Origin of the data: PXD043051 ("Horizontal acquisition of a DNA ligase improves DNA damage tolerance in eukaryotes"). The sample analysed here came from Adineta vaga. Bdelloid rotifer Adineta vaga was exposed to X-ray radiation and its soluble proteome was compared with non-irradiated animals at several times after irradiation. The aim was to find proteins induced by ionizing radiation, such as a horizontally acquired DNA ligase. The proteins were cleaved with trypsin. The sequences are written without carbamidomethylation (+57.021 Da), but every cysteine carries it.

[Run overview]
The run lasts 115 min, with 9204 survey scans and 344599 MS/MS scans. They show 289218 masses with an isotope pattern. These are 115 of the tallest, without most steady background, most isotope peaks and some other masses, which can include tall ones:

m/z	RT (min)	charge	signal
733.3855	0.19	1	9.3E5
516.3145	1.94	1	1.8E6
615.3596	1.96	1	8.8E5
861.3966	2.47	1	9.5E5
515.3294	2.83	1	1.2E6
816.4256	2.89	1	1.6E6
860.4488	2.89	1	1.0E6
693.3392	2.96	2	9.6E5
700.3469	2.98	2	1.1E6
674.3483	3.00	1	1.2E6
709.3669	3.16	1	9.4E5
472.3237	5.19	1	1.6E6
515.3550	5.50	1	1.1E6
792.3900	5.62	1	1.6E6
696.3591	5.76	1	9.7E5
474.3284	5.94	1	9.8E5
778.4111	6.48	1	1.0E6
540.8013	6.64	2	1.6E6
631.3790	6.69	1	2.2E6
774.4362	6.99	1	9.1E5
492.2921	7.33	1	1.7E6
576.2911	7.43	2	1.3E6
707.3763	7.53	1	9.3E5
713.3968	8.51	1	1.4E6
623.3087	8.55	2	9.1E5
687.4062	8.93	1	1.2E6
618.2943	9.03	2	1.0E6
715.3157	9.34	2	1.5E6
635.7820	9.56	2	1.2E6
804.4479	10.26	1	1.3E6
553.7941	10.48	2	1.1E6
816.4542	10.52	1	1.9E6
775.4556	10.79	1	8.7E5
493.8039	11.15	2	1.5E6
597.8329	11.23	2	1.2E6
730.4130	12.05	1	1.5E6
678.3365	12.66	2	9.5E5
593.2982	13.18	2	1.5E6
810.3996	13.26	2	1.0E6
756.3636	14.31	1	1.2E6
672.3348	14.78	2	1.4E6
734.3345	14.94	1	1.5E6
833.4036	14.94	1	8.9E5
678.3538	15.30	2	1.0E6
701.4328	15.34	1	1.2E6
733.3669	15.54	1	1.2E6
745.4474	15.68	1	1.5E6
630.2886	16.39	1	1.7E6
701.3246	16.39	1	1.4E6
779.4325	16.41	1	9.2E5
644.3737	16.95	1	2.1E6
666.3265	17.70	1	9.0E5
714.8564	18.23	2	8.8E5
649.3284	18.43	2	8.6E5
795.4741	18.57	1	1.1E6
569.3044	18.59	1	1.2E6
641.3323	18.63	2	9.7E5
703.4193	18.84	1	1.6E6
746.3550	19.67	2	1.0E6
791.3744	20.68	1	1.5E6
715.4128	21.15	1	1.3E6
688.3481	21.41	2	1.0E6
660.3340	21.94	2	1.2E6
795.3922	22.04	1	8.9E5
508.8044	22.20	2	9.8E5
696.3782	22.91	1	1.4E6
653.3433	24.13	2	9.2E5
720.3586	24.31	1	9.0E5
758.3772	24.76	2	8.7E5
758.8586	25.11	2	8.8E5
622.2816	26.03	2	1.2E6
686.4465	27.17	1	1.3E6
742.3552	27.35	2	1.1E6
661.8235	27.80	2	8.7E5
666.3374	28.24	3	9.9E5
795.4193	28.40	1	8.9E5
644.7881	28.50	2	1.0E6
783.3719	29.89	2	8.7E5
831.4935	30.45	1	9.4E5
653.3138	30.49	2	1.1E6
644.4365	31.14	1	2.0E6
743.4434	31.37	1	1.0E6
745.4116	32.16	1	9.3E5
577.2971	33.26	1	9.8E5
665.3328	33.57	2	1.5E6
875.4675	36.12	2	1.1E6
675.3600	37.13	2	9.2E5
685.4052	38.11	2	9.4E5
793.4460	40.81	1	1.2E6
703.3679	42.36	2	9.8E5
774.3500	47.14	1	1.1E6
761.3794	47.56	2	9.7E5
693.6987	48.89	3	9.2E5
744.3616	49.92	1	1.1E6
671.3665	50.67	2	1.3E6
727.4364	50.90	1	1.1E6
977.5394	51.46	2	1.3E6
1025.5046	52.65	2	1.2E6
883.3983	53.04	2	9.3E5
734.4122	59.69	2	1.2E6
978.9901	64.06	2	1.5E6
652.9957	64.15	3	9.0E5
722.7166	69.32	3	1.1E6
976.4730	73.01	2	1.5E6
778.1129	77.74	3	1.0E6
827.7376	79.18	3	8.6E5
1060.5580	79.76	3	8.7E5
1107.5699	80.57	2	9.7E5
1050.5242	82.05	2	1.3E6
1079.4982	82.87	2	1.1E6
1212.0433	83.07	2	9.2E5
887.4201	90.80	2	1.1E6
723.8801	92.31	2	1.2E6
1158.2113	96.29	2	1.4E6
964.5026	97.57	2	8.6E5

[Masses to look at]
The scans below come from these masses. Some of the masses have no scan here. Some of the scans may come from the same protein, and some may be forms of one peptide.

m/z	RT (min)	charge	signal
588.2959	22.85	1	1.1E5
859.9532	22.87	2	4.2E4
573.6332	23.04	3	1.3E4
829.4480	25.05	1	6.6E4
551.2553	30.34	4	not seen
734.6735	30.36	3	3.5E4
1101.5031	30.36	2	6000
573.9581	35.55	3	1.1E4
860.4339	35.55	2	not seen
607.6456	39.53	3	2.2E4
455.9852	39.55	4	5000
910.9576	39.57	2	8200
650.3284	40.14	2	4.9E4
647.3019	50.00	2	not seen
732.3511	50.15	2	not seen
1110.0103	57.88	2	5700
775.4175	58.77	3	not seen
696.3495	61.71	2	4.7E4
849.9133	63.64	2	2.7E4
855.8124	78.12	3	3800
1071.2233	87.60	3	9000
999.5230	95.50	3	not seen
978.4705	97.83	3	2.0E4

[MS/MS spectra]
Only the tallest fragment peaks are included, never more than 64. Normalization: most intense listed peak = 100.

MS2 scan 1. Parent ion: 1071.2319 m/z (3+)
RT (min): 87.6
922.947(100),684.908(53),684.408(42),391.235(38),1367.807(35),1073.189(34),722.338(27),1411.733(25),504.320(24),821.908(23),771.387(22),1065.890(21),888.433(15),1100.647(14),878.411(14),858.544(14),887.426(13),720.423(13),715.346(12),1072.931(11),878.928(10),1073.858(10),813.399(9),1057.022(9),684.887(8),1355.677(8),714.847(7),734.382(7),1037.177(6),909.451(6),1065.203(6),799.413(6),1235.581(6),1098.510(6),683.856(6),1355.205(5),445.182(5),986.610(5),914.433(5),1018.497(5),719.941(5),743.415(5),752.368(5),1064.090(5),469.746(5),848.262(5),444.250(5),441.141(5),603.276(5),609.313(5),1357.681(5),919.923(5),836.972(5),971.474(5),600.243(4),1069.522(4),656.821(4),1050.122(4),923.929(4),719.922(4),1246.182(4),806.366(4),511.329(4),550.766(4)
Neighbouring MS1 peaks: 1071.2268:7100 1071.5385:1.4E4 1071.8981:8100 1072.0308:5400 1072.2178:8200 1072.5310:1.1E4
Annotation:
| m/z | ion |
|---|---|
| 391.235 | y3 |
| 504.320 | y4 |
| 858.544 | y7 |
| 986.610 | y8 |
| 1100.647 | y9 |
| 1367.807 | y12 |
| 684.408 | y12(2+) |
| 719.922 | y13(2+) |
| 444.250 | b4 |
| 722.338 | b6 |
| 714.847 | b13(2+) |
| 771.387 | b14(2+) |
| 922.947 | b17(2+) |
| 971.474 | b18(2+) |
| 656.821 | b12-NH3(2+) |
| 813.399 | b15-NH3(2+) |
| 878.928 | b16-NH3(2+) |
| 914.433 | b17-NH3(2+) |
| 684.908 | y12(2+) iso1 |
| 715.346 | b13(2+) iso1 |
Candidate: SKDLYDPTHGSKVLTMAPGLNQLQILPFK
ID confidence: fairly high, 90%
Also possible: none
Source protein: a variant or close relative of Uncharacterized protein (XAT740_LOCUS28898, A0A815DJB3, Adineta ricciae)

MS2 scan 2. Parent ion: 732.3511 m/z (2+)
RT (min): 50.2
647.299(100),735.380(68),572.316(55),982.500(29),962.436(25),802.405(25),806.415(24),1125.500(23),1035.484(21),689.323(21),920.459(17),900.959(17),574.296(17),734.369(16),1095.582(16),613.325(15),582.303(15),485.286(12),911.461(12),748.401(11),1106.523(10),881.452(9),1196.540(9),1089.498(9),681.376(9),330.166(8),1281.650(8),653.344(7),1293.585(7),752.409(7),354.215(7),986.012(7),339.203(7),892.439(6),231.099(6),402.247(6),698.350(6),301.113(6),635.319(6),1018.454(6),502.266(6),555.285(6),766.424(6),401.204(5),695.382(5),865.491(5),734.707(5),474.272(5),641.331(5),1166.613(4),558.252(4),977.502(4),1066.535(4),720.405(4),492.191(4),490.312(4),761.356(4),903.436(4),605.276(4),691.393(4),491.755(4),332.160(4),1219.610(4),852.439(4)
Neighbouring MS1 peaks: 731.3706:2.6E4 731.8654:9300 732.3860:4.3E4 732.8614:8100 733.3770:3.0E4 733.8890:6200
Annotation:
| m/z | ion |
|---|---|
| 402.247 | y3 |
| 574.296 | y5 |
| 689.323 | y6 |
| 802.405 | y7 |
| 962.436 | y8 |
| 1125.500 | y9 |
| 1196.540 | y10 |
| 1293.585 | y11 |
| 647.299 | y11(2+) |
| 339.203 | b4 |
| 502.266 | b5 |
| 474.272 | a5 |
| 332.160 | int. PAY |
| 492.191 | int. PAYC |
| 605.276 | int. PAYCL |
Candidate: GLPAYCLDGDNIR
ID confidence: high, 99%
Also possible: none
Source protein: Uncharacterized protein (XAT740_LOCUS28898, A0A815DJB3, Adineta ricciae)

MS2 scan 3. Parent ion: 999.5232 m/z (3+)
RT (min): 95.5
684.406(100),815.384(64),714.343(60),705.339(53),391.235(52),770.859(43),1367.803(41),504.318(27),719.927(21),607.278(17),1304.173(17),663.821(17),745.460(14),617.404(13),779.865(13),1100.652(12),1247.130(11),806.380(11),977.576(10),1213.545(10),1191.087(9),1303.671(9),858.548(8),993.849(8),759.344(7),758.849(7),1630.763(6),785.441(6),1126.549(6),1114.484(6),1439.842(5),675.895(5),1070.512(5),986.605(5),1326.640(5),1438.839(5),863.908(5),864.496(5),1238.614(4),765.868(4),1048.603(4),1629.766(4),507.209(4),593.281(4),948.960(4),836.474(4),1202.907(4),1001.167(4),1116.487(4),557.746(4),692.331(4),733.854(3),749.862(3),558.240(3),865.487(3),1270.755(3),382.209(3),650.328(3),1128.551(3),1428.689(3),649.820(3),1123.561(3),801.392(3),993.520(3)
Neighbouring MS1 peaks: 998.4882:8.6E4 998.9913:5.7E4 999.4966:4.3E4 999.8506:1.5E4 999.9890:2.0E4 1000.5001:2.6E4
Compared with scan 1, the neutral mass is about 215.13 Da lighter. Shared peaks include that scan's y3, y4, y7, y8, y9, y12, y12(2+) and y13(2+). Shifted by that mass: that scan's b6 to 507.209 (b4 here).
Annotation:
| m/z | ion |
|---|---|
| 391.235 | y3 |
| 504.318 | y4 |
| 617.404 | y5 |
| 745.460 | y6 |
| 858.548 | y7 |
| 986.605 | y8 |
| 1100.652 | y9 |
| 1270.755 | y11 |
| 1367.803 | y12 |
| 684.406 | y12(2+) |
| 1438.839 | y13 |
| 719.927 | y13(2+) |
| 785.441 | y14(2+) |
| 507.209 | b4 |
| 1629.766 | b15 |
| 1247.130 | b23(2+) |
| 1303.671 | b24(2+) |
| 675.895 | y12-NH3(2+) |
| 1238.614 | b23-NH3(2+) |
| 993.520 | prec-H2O(3+) |
| 993.849 | prec-NH3(3+) |
| 382.209 | int. PGLN |
| 1304.173 | b24(2+) iso1 |
| 1439.842 | y13 iso1 |
| 1630.763 | b15 iso1 |
Candidate: DLYDPTHGSKVLTMAPGLNQLQILPFK
ID confidence: fairly high, 90%
Also possible: none
Source protein: a variant or close relative of Uncharacterized protein (XAT740_LOCUS28898, A0A815DJB3, Adineta ricciae)

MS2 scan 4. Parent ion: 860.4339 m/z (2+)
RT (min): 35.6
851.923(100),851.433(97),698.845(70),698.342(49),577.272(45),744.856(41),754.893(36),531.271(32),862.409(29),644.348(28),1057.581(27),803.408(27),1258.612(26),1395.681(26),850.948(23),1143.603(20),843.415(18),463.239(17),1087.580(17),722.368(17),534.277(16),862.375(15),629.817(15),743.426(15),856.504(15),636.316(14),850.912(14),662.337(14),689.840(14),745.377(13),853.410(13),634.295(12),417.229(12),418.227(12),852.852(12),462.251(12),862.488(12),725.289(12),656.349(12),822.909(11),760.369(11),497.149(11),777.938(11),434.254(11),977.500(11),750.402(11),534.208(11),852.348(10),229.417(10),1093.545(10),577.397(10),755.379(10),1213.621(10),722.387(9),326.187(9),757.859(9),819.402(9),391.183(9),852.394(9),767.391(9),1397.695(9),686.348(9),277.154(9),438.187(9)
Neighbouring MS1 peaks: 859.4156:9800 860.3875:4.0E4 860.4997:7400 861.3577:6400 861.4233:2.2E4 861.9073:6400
Annotation:
| m/z | ion |
|---|---|
| 636.316 | y5 |
| 862.488 | y7 |
| 1143.603 | y10 |
| 1258.612 | y11 |
| 629.817 | y11(2+) |
| 1395.681 | y12 |
| 698.342 | y12(2+) |
| 754.893 | y13(2+) |
| 803.408 | y14(2+) |
| 462.251 | b4 |
| 577.272 | b5 |
| 634.295 | b6 |
| 689.840 | y12-NH3(2+) |
| 534.277 | b10-NH3(2+) |
| 434.254 | a4 |
| 851.433 | prec-H2O(2+) |
| 851.923 | prec-NH3(2+) |
| 698.845 | y12(2+) iso1 |
Candidate: NPIHN(+0.98)GHSLLMQTTR
ID confidence: high, 99%
Also possible: none
Source protein: Uncharacterized protein (XAT740_LOCUS28898, A0A815DJB3, Adineta ricciae)

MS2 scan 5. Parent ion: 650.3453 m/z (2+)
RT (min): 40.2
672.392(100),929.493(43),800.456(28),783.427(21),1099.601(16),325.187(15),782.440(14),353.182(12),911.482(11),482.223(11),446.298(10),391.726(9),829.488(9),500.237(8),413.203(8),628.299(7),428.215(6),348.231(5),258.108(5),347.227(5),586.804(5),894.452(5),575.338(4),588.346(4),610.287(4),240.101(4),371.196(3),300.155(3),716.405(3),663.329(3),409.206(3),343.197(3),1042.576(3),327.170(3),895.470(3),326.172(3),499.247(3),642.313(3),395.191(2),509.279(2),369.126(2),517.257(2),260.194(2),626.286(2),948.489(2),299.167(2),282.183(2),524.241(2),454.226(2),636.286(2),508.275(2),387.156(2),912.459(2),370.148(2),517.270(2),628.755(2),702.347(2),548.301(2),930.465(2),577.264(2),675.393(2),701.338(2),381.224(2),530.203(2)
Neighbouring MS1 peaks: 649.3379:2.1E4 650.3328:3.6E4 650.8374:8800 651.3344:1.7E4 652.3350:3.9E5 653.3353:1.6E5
Annotation: nothing assigned
Candidate: none found

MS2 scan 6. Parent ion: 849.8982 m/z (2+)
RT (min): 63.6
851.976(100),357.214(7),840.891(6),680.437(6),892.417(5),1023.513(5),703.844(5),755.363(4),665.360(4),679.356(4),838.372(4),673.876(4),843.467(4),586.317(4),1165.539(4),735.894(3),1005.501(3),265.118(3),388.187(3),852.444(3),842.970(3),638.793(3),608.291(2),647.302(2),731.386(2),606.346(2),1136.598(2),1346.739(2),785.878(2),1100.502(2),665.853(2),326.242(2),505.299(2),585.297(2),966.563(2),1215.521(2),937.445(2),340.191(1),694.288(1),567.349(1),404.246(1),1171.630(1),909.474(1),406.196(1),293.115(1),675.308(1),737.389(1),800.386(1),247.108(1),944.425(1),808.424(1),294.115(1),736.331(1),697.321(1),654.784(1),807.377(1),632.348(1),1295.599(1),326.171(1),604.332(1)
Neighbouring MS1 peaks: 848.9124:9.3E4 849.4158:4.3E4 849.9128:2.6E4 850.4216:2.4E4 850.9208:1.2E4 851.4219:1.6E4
Annotation:
| m/z | ion |
|---|---|
| 608.291 | y5 |
| 755.363 | y6 |
| 892.417 | y7 |
| 1005.501 | y8 |
| 1165.539 | y9 |
| 647.302 | y10(2+) |
| 703.844 | y11(2+) |
| 293.115 | b2 |
| 406.196 | b3 |
| 694.288 | b5 |
| 807.377 | b6 |
| 944.425 | b7 |
| 654.784 | b10(2+) |
| 638.793 | y10-NH3(2+) |
| 388.187 | b3-H2O |
| 265.118 | a2 |
| 840.891 | prec-H2O(2+) |
Candidate: EYLQCLHFGCLMK
ID confidence: high, 99%
Also possible: none
Source protein: Uncharacterized protein (XAT740_LOCUS28898, A0A815DJB3, Adineta ricciae)

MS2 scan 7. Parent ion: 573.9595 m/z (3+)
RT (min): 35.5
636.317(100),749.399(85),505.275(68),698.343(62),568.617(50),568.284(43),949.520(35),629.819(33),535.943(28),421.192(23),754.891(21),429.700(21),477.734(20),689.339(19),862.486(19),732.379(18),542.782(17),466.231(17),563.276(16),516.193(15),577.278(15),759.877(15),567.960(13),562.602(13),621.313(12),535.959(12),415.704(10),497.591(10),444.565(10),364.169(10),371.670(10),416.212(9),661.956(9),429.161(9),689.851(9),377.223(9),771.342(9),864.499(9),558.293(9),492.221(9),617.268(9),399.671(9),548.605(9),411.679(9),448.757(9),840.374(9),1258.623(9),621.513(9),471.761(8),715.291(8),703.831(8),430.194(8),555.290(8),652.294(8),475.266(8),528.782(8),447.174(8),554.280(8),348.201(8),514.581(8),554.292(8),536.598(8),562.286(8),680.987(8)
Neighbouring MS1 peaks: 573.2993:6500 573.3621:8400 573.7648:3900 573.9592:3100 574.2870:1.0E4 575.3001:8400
The same neutral mass as scan 4, in a different charge state and at about the same time. The peaks in common include scan 4's b5, y5, y7, y11, y11(2+), y12(2+) and y13(2+).
Annotation:
| m/z | ion |
|---|---|
| 377.223 | y3 |
| 505.275 | y4 |
| 636.317 | y5 |
| 749.399 | y6 |
| 862.486 | y7 |
| 949.520 | y8 |
| 475.266 | y8(2+) |
| 1258.623 | y11 |
| 629.819 | y11(2+) |
| 698.343 | y12(2+) |
| 754.891 | y13(2+) |
| 535.943 | y14(3+) |
| 577.278 | b5 |
| 429.700 | b8(2+) |
| 542.782 | b10(2+) |
| 732.379 | y6-NH3 |
| 621.313 | y11-NH3(2+) |
| 689.339 | y12-H2O(2+) |
| 617.268 | b6-NH3 |
| 840.374 | b8-H2O |
| 421.192 | b8-NH3(2+) |
| 477.734 | b9-NH3(2+) |
| 567.960 | prec-H2O(3+) |
| 568.284 | prec-NH3(3+) |
| 447.174 | int. HN(+0.98)GH |
| 568.617 | prec-NH3(3+) iso1 |
Candidate: NPIHN(+0.98)GHSLLMQTTR
ID confidence: high, 99%
Also possible: none
Source protein: Uncharacterized protein (XAT740_LOCUS28898, A0A815DJB3, Adineta ricciae)

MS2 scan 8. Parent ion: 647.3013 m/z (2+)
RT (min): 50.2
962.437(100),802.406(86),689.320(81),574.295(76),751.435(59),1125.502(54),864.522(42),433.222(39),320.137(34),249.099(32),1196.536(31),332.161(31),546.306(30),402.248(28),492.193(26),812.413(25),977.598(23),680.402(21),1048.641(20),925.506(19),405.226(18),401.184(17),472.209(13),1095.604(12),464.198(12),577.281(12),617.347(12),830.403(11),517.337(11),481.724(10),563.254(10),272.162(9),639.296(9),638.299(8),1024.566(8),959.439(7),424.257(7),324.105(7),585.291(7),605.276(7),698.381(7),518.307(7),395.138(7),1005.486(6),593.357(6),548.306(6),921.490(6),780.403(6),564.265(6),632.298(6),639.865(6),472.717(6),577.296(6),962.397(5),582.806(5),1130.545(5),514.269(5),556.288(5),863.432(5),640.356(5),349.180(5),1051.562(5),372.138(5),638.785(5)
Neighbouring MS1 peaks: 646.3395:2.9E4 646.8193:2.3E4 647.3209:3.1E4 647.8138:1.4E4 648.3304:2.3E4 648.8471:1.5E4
Compared with scan 2, the neutral mass is about 170.10 Da lighter. Shared peaks include that scan's y3, y5, y6, y7, y8, y9 and y10. Moved by the same mass: that scan's b5 to 332.161 (b3 here).
Annotation:
| m/z | ion |
|---|---|
| 402.248 | y3 |
| 574.295 | y5 |
| 689.320 | y6 |
| 802.406 | y7 |
| 962.437 | y8 |
| 481.724 | y8(2+) |
| 1125.502 | y9 |
| 563.254 | y9(2+) |
| 1196.536 | y10 |
| 332.161 | b3 |
| 492.193 | b4 |
| 605.276 | b5 |
| 556.288 | y5-H2O |
| 472.717 | y8-H2O(2+) |
| 464.198 | a4 |
| 577.281 | a5 |
| 638.299 | prec-H2O(2+) |
| 638.785 | prec-NH3(2+) |
| 395.138 | int. AYC |
Candidate: PAYCLDGDNIR
ID confidence: high, 99%
Also possible: none
Source protein: Uncharacterized protein (XAT740_LOCUS28898, A0A815DJB3, Adineta ricciae)

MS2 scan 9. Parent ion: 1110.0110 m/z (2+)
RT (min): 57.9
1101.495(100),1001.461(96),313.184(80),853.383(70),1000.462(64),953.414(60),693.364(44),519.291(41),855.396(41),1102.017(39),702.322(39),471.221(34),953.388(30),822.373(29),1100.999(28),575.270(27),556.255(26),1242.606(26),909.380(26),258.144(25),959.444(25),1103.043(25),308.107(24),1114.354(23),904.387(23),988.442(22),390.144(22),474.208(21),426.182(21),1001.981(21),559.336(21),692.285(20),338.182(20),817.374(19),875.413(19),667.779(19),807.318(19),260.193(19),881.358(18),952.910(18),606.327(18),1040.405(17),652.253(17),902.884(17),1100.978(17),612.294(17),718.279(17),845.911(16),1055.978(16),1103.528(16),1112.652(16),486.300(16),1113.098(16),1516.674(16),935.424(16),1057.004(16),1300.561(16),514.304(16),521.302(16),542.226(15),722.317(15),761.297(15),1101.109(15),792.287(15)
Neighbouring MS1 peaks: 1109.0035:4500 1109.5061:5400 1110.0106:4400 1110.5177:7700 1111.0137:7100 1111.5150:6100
Annotation: nothing assigned
Candidate: unassigned

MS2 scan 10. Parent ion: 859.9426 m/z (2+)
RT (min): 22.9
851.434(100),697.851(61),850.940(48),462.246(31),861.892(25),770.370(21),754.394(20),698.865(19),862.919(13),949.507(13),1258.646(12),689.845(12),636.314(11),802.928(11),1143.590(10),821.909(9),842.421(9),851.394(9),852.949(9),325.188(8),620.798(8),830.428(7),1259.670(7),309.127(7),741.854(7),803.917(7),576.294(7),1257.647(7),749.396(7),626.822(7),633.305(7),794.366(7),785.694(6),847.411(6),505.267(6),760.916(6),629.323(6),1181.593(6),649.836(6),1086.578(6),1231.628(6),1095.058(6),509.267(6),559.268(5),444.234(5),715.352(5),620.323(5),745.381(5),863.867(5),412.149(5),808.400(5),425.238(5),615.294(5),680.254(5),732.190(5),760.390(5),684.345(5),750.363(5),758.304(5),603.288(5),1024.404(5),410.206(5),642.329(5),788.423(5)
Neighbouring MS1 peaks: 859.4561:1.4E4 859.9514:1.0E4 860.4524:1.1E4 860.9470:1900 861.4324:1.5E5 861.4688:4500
Against scan 4, the neutral mass is about 0.98 Da lighter. Shared peaks include scan 4's b4, y5 and y10. Moved by the same mass, divided by the ion's charge: scan 4's b5 to 576.294, b6 to 633.305, y11 to 1257.647, y11(2+) to 629.323, y12(2+) to 697.851.
Annotation:
| m/z | ion |
|---|---|
| 505.267 | y4 |
| 636.314 | y5 |
| 749.396 | y6 |
| 949.507 | y8 |
| 1086.578 | y9 |
| 1143.590 | y10 |
| 1257.647 | y11 |
| 629.323 | y11(2+) |
| 697.851 | y12(2+) |
| 754.394 | y13(2+) |
| 802.928 | y14(2+) |
| 325.188 | b3 |
| 462.246 | b4 |
| 576.294 | b5 |
| 633.305 | b6 |
| 770.370 | b7 |
| 620.323 | y11-H2O(2+) |
| 620.798 | y11-NH3(2+) |
| 745.381 | y13-H2O(2+) |
| 444.234 | b4-H2O |
| 559.268 | b5-NH3 |
| 615.294 | b6-H2O |
| 850.940 | prec-H2O(2+) |
| 851.434 | prec-NH3(2+) |
Candidate: NPIHNGHSLLMQTTR
ID confidence: high, 99%
Also possible: none
Source protein: Uncharacterized protein (XAT740_LOCUS28898, A0A815DJB3, Adineta ricciae)

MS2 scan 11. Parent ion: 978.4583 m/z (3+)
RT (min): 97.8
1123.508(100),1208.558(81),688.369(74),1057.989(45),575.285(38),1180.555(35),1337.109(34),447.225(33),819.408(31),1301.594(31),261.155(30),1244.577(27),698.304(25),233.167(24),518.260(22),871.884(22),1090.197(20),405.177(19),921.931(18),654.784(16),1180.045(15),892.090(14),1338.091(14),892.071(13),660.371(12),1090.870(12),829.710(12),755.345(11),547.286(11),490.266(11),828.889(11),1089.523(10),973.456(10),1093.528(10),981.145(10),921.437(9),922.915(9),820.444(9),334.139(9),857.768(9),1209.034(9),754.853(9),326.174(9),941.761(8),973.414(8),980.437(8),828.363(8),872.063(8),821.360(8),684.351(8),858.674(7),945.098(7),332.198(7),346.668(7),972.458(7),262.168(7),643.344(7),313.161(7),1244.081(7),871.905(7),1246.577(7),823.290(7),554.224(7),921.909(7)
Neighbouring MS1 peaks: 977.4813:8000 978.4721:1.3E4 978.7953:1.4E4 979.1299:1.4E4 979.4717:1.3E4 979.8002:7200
Annotation:
| m/z | ion |
|---|---|
| 654.784 | y10(2+) |
| 698.304 | y11(2+) |
| 754.853 | y12(2+) |
| 1123.508 | y18(2+) |
| 1180.045 | y19(2+) |
| 1208.558 | y20(2+) |
| 1244.081 | y21(2+) |
| 1301.594 | y22(2+) |
| 1337.109 | y23(2+) |
| 332.198 | b3 |
| 447.225 | b4 |
| 518.260 | b5 |
| 575.285 | b6 |
| 688.369 | b7 |
| 233.167 | a2 |
| 490.266 | a5 |
| 547.286 | a6 |
| 660.371 | a7 |
| 972.458 | prec-H2O(3+) |
| 334.139 | int. FAD |
| 405.177 | int. FADA |
| 1180.555 | y19(2+) iso1 |
Candidate: LFADAGLM(+15.99)CIVAFISPFEEDRECAR
ID confidence: fairly high, 90%
Also possible: none
Source protein: a variant or close relative of Uncharacterized protein (XAT740_LOCUS28898, A0A815DJB3, Adineta ricciae)

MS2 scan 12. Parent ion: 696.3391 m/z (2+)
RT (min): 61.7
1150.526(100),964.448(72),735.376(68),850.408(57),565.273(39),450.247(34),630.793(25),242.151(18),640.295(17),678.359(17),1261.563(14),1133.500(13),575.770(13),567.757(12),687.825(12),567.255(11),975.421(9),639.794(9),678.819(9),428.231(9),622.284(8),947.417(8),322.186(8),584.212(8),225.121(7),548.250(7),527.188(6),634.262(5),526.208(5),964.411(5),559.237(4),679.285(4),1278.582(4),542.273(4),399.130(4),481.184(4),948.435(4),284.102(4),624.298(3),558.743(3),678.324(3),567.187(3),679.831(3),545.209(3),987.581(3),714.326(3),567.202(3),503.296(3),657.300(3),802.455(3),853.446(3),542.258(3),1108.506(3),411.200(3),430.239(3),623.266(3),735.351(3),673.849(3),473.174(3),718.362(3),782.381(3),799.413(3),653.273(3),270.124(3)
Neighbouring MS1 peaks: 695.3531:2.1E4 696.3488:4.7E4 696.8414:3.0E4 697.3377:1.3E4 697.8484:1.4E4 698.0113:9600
Annotation:
| m/z | ion |
|---|---|
| 322.186 | y2 |
| 450.247 | y3 |
| 565.273 | y4 |
| 678.359 | y5 |
| 735.376 | y6 |
| 850.408 | y7 |
| 964.448 | y8 |
| 1150.526 | y9 |
| 575.770 | y9(2+) |
| 1278.582 | y10 |
| 639.794 | y10(2+) |
| 242.151 | b2 |
| 428.231 | b3 |
| 542.273 | b4 |
| 657.300 | b5 |
| 714.326 | b6 |
| 548.250 | y4-NH3 |
| 718.362 | y6-NH3 |
| 947.417 | y8-NH3 |
| 1133.500 | y9-NH3 |
| 567.255 | y9-NH3(2+) |
| 1261.563 | y10-NH3 |
| 630.793 | y10-H2O(2+) |
| 225.121 | b2-NH3 |
| 411.200 | b3-NH3 |
| 687.825 | prec-NH3(2+) |
| 567.757 | y9-NH3(2+) iso1 |
Candidate: IQWNDGLDQFR
ID confidence: high, 99%
Also possible: none
Source protein: a variant or close relative of Uncharacterized protein (XAT740_LOCUS28898, A0A815DJB3, Adineta ricciae)

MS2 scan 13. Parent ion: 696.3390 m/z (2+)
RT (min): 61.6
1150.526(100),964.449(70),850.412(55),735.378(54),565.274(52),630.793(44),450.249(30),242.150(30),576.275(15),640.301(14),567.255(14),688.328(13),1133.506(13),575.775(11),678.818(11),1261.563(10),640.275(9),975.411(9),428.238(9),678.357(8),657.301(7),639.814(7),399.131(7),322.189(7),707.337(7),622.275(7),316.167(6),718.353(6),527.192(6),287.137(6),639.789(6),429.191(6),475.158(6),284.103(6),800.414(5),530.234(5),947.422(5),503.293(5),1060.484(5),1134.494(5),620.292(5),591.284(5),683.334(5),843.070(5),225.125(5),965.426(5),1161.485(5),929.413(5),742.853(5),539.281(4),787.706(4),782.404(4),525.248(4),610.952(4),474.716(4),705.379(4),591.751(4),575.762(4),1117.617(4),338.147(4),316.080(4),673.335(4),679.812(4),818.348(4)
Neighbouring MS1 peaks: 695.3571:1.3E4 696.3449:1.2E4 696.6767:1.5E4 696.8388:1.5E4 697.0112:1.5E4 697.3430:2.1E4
The same precursor as scan 12 and at about the same time. The peaks in common include scan 12's y4, y5, y6, y7, y8, y9, y9(2+) and y10(2+).
Annotation:
| m/z | ion |
|---|---|
| 322.189 | y2 |
| 450.249 | y3 |
| 565.274 | y4 |
| 678.357 | y5 |
| 735.378 | y6 |
| 850.412 | y7 |
| 964.449 | y8 |
| 1150.526 | y9 |
| 575.762 | y9(2+) |
| 639.789 | y10(2+) |
| 242.150 | b2 |
| 657.301 | b5 |
| 718.353 | y6-NH3 |
| 947.422 | y8-NH3 |
| 1133.506 | y9-NH3 |
| 567.255 | y9-NH3(2+) |
| 1261.563 | y10-NH3 |
| 630.793 | y10-H2O(2+) |
| 225.125 | b2-NH3 |
| 525.248 | b4-NH3 |
| 640.275 | b5-NH3 |
| 429.191 | int. QWN |
Candidate: IQWNDGLDQFR
ID confidence: high, 99%
Also possible: none
Source protein: a variant or close relative of Uncharacterized protein (XAT740_LOCUS28898, A0A815DJB3, Adineta ricciae)

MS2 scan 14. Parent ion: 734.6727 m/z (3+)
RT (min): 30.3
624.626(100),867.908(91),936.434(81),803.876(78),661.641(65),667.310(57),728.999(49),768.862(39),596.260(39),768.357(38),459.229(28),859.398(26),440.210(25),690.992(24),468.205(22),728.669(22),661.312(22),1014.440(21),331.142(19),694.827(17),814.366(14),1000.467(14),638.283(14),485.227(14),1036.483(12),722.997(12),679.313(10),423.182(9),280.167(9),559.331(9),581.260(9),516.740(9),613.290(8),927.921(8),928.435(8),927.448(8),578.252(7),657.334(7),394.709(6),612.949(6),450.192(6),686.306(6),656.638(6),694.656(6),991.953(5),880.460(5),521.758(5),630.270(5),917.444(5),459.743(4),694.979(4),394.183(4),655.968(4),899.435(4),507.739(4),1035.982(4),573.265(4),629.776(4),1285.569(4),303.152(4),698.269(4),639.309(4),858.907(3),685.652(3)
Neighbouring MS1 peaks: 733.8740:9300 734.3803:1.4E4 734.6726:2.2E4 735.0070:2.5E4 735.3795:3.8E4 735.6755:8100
Annotation:
| m/z | ion |
|---|---|
| 559.331 | y4 |
| 280.167 | y4(2+) |
| 394.709 | y6(2+) |
| 917.444 | y7 |
| 459.229 | y7(2+) |
| 516.740 | y8(2+) |
| 581.260 | y9(2+) |
| 638.283 | y10(2+) |
| 694.827 | y11(2+) |
| 768.357 | y12(2+) |
| 803.876 | y13(2+) |
| 867.908 | y14(2+) |
| 936.434 | y15(2+) |
| 624.626 | y15(3+) |
| 1000.467 | y16(2+) |
| 667.310 | y16(3+) |
| 1035.982 | y17(2+) |
| 690.992 | y17(3+) |
| 331.142 | b3 |
| 468.205 | b4 |
| 596.260 | b5 |
| 814.366 | b7 |
| 927.448 | b8 |
| 1285.569 | b11 |
| 1014.440 | b17(2+) |
| 657.334 | y5-NH3 |
| 899.435 | y7-H2O |
| 507.739 | y8-H2O(2+) |
| 629.776 | y10-NH3(2+) |
| 686.306 | y11-NH3(2+) |
| 858.907 | y14-H2O(2+) |
| 859.398 | y14-NH3(2+) |
| 927.921 | y15-NH3(2+) |
| 991.953 | y16-NH3(2+) |
| 450.192 | b4-H2O |
| 578.252 | b5-H2O |
| 303.152 | a3 |
| 440.210 | a4 |
| 728.669 | prec-H2O(3+) |
| 728.999 | prec-NH3(3+) |
| 394.183 | int. QHQ |
| 768.862 | y12(2+) iso1 |
Candidate: MAQHQAFLNEDENDRLDR
ID confidence: high, 99%
Also possible: none
Source protein: Uncharacterized protein (XAT740_LOCUS28898, A0A815DJB3, Adineta ricciae)

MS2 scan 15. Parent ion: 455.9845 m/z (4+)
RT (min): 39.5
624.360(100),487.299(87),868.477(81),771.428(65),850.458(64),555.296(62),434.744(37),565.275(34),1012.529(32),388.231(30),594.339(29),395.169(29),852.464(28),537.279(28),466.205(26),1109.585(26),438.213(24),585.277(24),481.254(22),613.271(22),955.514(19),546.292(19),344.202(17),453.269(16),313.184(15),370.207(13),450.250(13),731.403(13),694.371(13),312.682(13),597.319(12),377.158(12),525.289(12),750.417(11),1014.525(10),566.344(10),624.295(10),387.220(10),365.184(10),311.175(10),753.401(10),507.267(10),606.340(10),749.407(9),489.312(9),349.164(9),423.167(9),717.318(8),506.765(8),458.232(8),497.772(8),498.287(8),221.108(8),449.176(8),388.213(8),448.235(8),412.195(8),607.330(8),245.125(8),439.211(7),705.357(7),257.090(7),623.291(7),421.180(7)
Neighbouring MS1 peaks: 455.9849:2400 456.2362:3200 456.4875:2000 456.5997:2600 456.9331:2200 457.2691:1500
Annotation:
| m/z | ion |
|---|---|
| 388.231 | y3 |
| 487.299 | y4 |
| 624.360 | y5 |
| 312.682 | y5(2+) |
| 771.428 | y6 |
| 868.477 | y7 |
| 434.744 | y7(2+) |
| 955.514 | y8 |
| 1012.529 | y9 |
| 506.765 | y9(2+) |
| 1109.585 | y10 |
| 555.296 | y10(2+) |
| 613.271 | b5 |
| 607.330 | y5-NH3 |
| 497.772 | y9-H2O(2+) |
| 546.292 | y10-H2O(2+) |
| 585.277 | a5 |
| 377.158 | int. EQH-H2O |
| 395.169 | int. EQH |
| 466.205 | int. AEQH |
| 481.254 | int. PFHV |
| 623.291 | int. PGSPFH |
| 694.371 | int. PFHVNV |
| 507.267 | y9(2+) iso1 |
Candidate: FAEQHVPGSPFHVNVR
ID confidence: high, 99%
Also possible: none
Source protein: Uncharacterized protein (EDS130_LOCUS5541, A0A813THW2, Adineta ricciae)

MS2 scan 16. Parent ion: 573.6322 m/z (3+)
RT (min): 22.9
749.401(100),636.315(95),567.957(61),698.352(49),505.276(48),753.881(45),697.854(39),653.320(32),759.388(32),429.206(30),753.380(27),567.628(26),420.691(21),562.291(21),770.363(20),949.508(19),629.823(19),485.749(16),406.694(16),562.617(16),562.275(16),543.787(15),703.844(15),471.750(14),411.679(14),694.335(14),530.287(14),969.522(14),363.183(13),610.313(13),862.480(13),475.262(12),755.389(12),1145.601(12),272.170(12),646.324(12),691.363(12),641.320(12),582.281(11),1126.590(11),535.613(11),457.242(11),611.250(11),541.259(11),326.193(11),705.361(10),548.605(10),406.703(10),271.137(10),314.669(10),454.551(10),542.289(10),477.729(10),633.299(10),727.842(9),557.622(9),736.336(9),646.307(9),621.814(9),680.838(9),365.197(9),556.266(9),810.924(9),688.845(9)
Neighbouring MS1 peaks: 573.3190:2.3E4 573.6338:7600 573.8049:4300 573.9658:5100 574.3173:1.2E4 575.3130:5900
Same neutral mass as scan 10, at another charge and at about the same time. Shared peaks include that scan's b6, b7, y4, y5, y6, y8 and y12(2+).
Annotation:
| m/z | ion |
|---|---|
| 505.276 | y4 |
| 636.315 | y5 |
| 749.401 | y6 |
| 862.480 | y7 |
| 949.508 | y8 |
| 475.262 | y8(2+) |
| 543.787 | y9(2+) |
| 697.854 | y12(2+) |
| 535.613 | y14(3+) |
| 633.299 | b6 |
| 770.363 | b7 |
| 429.206 | b8(2+) |
| 485.749 | b9(2+) |
| 542.289 | b10(2+) |
| 688.845 | y12-H2O(2+) |
| 420.691 | b8-NH3(2+) |
| 567.628 | prec-H2O(3+) |
| 567.957 | prec-NH3(3+) |
| 365.197 | int. IHN |
| 698.352 | y12(2+) iso1 |
Candidate: NPIHNGHSLLMQTTR
ID confidence: high, 99%
Also possible: none
Source protein: Uncharacterized protein (XAT740_LOCUS28898, A0A815DJB3, Adineta ricciae)

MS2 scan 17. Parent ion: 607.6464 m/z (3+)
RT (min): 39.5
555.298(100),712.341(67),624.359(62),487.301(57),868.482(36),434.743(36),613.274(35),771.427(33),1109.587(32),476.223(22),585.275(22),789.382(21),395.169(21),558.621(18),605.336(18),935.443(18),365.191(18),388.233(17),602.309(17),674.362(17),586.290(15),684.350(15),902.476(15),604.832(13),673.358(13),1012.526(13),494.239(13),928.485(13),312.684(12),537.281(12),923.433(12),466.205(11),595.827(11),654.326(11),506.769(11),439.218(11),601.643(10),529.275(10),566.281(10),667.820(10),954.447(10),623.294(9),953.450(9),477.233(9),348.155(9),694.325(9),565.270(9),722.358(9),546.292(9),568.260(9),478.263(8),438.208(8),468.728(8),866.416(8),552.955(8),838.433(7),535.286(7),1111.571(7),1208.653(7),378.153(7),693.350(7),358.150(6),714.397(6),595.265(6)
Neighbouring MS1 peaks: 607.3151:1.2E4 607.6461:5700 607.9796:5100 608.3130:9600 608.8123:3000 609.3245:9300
Same neutral mass as scan 15, in a different charge state and at about the same time. Shared peaks include that scan's y5(2+), y6, y7, y7(2+), y9, y9(2+), y10 and y10(2+).
Annotation:
| m/z | ion |
|---|---|
| 388.233 | y3 |
| 487.301 | y4 |
| 624.359 | y5 |
| 312.684 | y5(2+) |
| 771.427 | y6 |
| 868.482 | y7 |
| 434.743 | y7(2+) |
| 478.263 | y8(2+) |
| 1012.526 | y9 |
| 506.769 | y9(2+) |
| 1109.587 | y10 |
| 555.298 | y10(2+) |
| 1208.653 | y11 |
| 604.832 | y11(2+) |
| 673.358 | y12(2+) |
| 558.621 | y15(3+) |
| 348.155 | b3 |
| 476.223 | b4 |
| 613.274 | b5 |
| 712.341 | b6 |
| 866.416 | b8 |
| 953.450 | b9 |
| 477.233 | b9(2+) |
| 667.820 | b12(2+) |
| 546.292 | y10-H2O(2+) |
| 595.827 | y11-H2O(2+) |
| 595.265 | b5-H2O |
| 694.325 | b6-H2O |
| 935.443 | b9-H2O |
| 684.350 | a6 |
| 601.643 | prec-H2O(3+) |
| 365.191 | int. QHV |
| 395.169 | int. EQH |
| 466.205 | int. AEQH |
| 494.239 | int. EQHV |
| 623.294 | int. PGSPFH |
| 605.336 | y11(2+) iso1 |
| 954.447 | b9 iso1 |
Candidate: FAEQHVPGSPFHVNVR
ID confidence: high, 99%
Also possible: none
Source protein: Uncharacterized protein (EDS130_LOCUS5541, A0A813THW2, Adineta ricciae)

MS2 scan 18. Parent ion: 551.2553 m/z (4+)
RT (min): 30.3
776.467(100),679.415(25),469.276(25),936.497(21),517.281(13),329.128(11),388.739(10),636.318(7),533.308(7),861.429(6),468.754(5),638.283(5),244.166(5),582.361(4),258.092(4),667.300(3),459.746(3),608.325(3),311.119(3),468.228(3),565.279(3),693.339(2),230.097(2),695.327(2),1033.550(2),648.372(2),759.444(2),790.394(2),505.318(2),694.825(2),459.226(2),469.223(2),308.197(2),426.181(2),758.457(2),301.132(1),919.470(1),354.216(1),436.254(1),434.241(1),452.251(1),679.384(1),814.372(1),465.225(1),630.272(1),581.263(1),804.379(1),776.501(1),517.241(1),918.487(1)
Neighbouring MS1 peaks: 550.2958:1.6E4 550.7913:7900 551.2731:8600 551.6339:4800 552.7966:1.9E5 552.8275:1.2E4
The same neutral mass as scan 14, at another charge and at about the same time. Shared peaks include scan 14's b7, y7(2+), y9(2+), y10(2+) and y11(2+).
Annotation:
| m/z | ion |
|---|---|
| 459.226 | y7(2+) |
| 581.263 | y9(2+) |
| 638.283 | y10(2+) |
| 694.825 | y11(2+) |
| 667.300 | b6 |
| 814.372 | b7 |
| 695.327 | y11(2+) iso1 |
Candidate: MAQHQAFLNEDENDRLDR
ID confidence: fairly high, 90%
Also possible: none
Source protein: Uncharacterized protein (XAT740_LOCUS28898, A0A815DJB3, Adineta ricciae)

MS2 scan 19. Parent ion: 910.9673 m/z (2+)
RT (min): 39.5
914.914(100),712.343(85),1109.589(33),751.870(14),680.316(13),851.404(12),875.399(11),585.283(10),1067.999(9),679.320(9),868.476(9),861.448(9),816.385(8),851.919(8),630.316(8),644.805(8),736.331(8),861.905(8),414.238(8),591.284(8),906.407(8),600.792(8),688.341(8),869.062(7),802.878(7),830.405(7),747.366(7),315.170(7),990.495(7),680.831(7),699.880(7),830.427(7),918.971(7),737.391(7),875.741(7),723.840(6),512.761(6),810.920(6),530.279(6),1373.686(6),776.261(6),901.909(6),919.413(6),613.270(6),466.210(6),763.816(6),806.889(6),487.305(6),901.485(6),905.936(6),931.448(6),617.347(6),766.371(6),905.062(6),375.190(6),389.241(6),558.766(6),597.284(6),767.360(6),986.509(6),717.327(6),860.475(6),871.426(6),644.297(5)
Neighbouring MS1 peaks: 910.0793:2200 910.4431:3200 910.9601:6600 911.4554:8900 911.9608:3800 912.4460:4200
Same neutral mass as scan 17, at another charge and at about the same time. The peaks in common include that scan's b5, b6, y4, y7 and y10.
Annotation:
| m/z | ion |
|---|---|
| 487.305 | y4 |
| 868.476 | y7 |
| 1109.589 | y10 |
| 737.391 | y13(2+) |
| 613.270 | b5 |
| 712.343 | b6 |
| 585.283 | a5 |
Candidate: FAEQHVPGSPFHVNVR
ID confidence: fairly high, 90%
Also possible: none
Source protein: Uncharacterized protein (EDS130_LOCUS5541, A0A813THW2, Adineta ricciae)

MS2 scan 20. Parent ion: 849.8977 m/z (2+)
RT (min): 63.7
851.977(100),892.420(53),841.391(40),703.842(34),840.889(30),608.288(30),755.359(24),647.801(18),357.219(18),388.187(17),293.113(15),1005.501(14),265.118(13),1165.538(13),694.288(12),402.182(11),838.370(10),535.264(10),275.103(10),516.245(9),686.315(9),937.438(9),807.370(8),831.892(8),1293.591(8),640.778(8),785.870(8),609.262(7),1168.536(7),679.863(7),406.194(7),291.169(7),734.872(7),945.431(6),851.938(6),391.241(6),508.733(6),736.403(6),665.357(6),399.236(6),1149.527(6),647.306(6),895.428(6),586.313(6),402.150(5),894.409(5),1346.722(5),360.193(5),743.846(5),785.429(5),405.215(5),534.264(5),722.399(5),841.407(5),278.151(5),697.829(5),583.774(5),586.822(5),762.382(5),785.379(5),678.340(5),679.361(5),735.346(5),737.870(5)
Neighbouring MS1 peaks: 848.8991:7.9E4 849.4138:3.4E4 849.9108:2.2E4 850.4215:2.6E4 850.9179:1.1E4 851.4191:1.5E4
The same precursor as scan 6 and at about the same time. Recurring here: scan 6's b6, y5, y6, y7, y8, y9, y10(2+) and y11(2+).
Annotation:
| m/z | ion |
|---|---|
| 278.151 | y2 |
| 391.241 | y3 |
| 608.288 | y5 |
| 755.359 | y6 |
| 892.420 | y7 |
| 1005.501 | y8 |
| 1165.538 | y9 |
| 1293.591 | y10 |
| 647.306 | y10(2+) |
| 703.842 | y11(2+) |
| 785.379 | y12(2+) |
| 293.113 | b2 |
| 406.194 | b3 |
| 534.264 | b4 |
| 694.288 | b5 |
| 807.370 | b6 |
| 275.103 | b2-H2O |
| 388.187 | b3-H2O |
| 516.245 | b4-H2O |
| 265.118 | a2 |
| 840.889 | prec-H2O(2+) |
| 841.391 | prec-NH3(2+) |
| 402.182 | int. LQC |
| 405.215 | int. YLQ |
Candidate: EYLQCLHFGCLMK
ID confidence: high, 99%
Also possible: none
Source protein: Uncharacterized protein (XAT740_LOCUS28898, A0A815DJB3, Adineta ricciae)

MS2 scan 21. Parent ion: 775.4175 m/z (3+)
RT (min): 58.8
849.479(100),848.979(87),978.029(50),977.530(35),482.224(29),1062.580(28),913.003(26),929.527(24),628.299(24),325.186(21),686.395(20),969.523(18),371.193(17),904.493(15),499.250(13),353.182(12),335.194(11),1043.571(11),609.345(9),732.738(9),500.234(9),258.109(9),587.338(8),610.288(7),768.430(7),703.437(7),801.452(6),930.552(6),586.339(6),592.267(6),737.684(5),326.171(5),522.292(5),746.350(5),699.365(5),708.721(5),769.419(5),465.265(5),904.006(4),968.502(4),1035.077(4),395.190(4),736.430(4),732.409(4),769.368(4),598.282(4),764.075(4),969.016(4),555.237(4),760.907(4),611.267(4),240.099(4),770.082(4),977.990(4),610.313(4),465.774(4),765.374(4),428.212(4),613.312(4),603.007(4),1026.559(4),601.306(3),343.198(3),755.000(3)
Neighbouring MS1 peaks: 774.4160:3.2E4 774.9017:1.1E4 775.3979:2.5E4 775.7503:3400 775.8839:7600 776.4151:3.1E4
Annotation: nothing assigned
Candidate: not identified

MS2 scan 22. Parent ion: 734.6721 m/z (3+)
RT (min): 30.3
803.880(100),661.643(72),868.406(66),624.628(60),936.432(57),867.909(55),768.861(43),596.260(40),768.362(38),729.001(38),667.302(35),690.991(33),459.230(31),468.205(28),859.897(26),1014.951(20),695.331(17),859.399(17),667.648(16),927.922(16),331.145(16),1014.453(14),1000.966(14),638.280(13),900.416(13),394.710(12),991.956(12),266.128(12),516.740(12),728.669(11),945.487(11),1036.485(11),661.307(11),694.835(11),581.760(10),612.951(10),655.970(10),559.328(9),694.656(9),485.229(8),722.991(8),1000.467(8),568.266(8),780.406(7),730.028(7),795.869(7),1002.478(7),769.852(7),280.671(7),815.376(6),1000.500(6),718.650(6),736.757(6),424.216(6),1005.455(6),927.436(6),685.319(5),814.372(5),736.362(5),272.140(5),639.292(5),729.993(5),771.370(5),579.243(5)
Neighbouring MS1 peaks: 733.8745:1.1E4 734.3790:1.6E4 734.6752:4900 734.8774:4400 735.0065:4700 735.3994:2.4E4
The same precursor as scan 14 and at about the same time. The peaks in common include scan 14's y11(2+), y12(2+), y13(2+), y14(2+), y15(2+), y15(3+), y16(2+) and y17(3+).
Annotation:
| m/z | ion |
|---|---|
| 559.328 | y4 |
| 394.710 | y6(2+) |
| 459.230 | y7(2+) |
| 516.740 | y8(2+) |
| 638.280 | y10(2+) |
| 694.835 | y11(2+) |
| 768.362 | y12(2+) |
| 803.880 | y13(2+) |
| 867.909 | y14(2+) |
| 936.432 | y15(2+) |
| 624.628 | y15(3+) |
| 1000.467 | y16(2+) |
| 690.991 | y17(3+) |
| 331.145 | b3 |
| 468.205 | b4 |
| 596.260 | b5 |
| 667.302 | b6 |
| 814.372 | b7 |
| 1014.453 | b17(2+) |
| 272.140 | y2-H2O |
| 771.370 | y6-NH3 |
| 900.416 | y7-NH3 |
| 859.399 | y14-NH3(2+) |
| 927.922 | y15-NH3(2+) |
| 991.956 | y16-NH3(2+) |
| 579.243 | b5-NH3 |
| 1005.455 | b17-H2O(2+) |
| 568.266 | a5 |
| 728.669 | prec-H2O(3+) |
| 729.001 | prec-NH3(3+) |
| 266.128 | int. QH |
| 695.331 | y11(2+) iso1 |
| 768.861 | y12(2+) iso1 |
| 859.897 | y14-NH3(2+) iso1 |
| 868.406 | y14(2+) iso1 |
| 1000.966 | y16(2+) iso1 |
| 1014.951 | b17(2+) iso1 |
Candidate: MAQHQAFLNEDENDRLDR
ID confidence: high, 99%
Also possible: none
Source protein: Uncharacterized protein (XAT740_LOCUS28898, A0A815DJB3, Adineta ricciae)

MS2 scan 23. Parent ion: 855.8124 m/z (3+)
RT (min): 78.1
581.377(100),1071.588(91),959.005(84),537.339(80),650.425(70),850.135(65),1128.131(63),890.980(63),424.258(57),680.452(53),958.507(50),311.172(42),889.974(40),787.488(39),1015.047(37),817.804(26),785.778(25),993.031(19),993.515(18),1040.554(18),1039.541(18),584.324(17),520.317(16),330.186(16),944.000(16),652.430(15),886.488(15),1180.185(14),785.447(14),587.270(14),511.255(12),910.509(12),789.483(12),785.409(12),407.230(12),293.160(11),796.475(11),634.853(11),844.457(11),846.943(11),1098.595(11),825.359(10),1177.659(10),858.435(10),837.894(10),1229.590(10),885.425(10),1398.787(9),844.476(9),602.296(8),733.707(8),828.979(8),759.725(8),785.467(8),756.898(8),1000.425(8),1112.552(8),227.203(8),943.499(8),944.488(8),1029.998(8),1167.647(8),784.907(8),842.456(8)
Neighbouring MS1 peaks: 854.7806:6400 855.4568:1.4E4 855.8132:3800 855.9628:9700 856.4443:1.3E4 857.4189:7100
Annotation:
| m/z | ion |
|---|---|
| 581.377 | y5 |
| 680.452 | y6 |
| 910.509 | y8 |
| 1039.541 | y9 |
| 1167.647 | y10 |
| 584.324 | y10(2+) |
| 634.853 | y11(2+) |
| 784.907 | y14(2+) |
| 889.974 | y16(2+) |
| 958.507 | y17(2+) |
| 1015.047 | y18(2+) |
| 1071.588 | y19(2+) |
| 1128.131 | y20(2+) |
| 1177.659 | y21(2+) |
| 785.447 | y21(3+) |
| 817.804 | y22(3+) |
| 311.172 | b3 |
| 424.258 | b4 |
| 537.339 | b5 |
| 650.425 | b6 |
| 787.488 | b7 |
| 1398.787 | b13 |
| 943.499 | b17(2+) |
| 993.031 | b18(2+) |
| 293.160 | b3-H2O |
| 407.230 | b4-NH3 |
| 520.317 | b5-NH3 |
| 850.135 | prec-NH3(3+) |
| 785.409 | y14(2+) iso1 |
| 785.778 | y21(3+) iso1 |
| 944.000 | b17(2+) iso1 |
| 959.005 | y17(2+) iso1 |
Candidate: NPVLLLHPLGGWTKEDDVPLPVR
ID confidence: high, 99%
Also possible: none
Source protein: Uncharacterized protein (XAT740_LOCUS28898, A0A815DJB3, Adineta ricciae)

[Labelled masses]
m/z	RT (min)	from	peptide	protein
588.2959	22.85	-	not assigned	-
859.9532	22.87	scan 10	NPIHNGHSLLMQTTR	Uncharacterized protein (A0A815DJB3)
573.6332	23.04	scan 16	NPIHNGHSLLMQTTR	Uncharacterized protein (A0A815DJB3)
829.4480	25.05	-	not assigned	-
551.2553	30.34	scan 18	MAQHQAFLNEDENDRLDR	Uncharacterized protein (A0A815DJB3)
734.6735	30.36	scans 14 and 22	MAQHQAFLNEDENDRLDR	Uncharacterized protein (A0A815DJB3)
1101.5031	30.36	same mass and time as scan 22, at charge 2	MAQHQAFLNEDENDRLDR	Uncharacterized protein (A0A815DJB3)
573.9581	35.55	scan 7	NPIHN(+0.98)GHSLLMQTTR	Uncharacterized protein (A0A815DJB3)
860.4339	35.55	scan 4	NPIHN(+0.98)GHSLLMQTTR	Uncharacterized protein (A0A815DJB3)
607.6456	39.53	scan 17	FAEQHVPGSPFHVNVR	Uncharacterized protein (A0A813THW2)
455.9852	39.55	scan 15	FAEQHVPGSPFHVNVR	Uncharacterized protein (A0A813THW2)
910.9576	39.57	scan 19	FAEQHVPGSPFHVNVR	Uncharacterized protein (A0A813THW2)
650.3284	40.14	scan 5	not assigned	-
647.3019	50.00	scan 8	PAYCLDGDNIR	Uncharacterized protein (A0A815DJB3)
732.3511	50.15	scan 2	GLPAYCLDGDNIR	Uncharacterized protein (A0A815DJB3)
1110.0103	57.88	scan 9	not assigned	-
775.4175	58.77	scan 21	not assigned	-
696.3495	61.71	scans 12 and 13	IQWNDGLDQFR	a variant or close relative of Uncharacterized protein (A0A815DJB3)
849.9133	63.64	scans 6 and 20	EYLQCLHFGCLMK	Uncharacterized protein (A0A815DJB3)
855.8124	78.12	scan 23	NPVLLLHPLGGWTKEDDVPLPVR	Uncharacterized protein (A0A815DJB3)
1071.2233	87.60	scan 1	SKDLYDPTHGSKVLTMAPGLNQLQILPFK	a variant or close relative of Uncharacterized protein (A0A815DJB3)
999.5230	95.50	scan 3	DLYDPTHGSKVLTMAPGLNQLQILPFK	a variant or close relative of Uncharacterized protein (A0A815DJB3)
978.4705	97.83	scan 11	LFADAGLM(+15.99)CIVAFISPFEEDRECAR	a variant or close relative of Uncharacterized protein (A0A815DJB3)

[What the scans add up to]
- Scans 1, 2, 3, 4, 6, 7, 8, 10, 11, 12, 13, 14, 16, 18, 20, 22 and 23: 10 peptides of Uncharacterized protein (XAT740_LOCUS28898, A0A815DJB3, Adineta ricciae) or of its close relatives.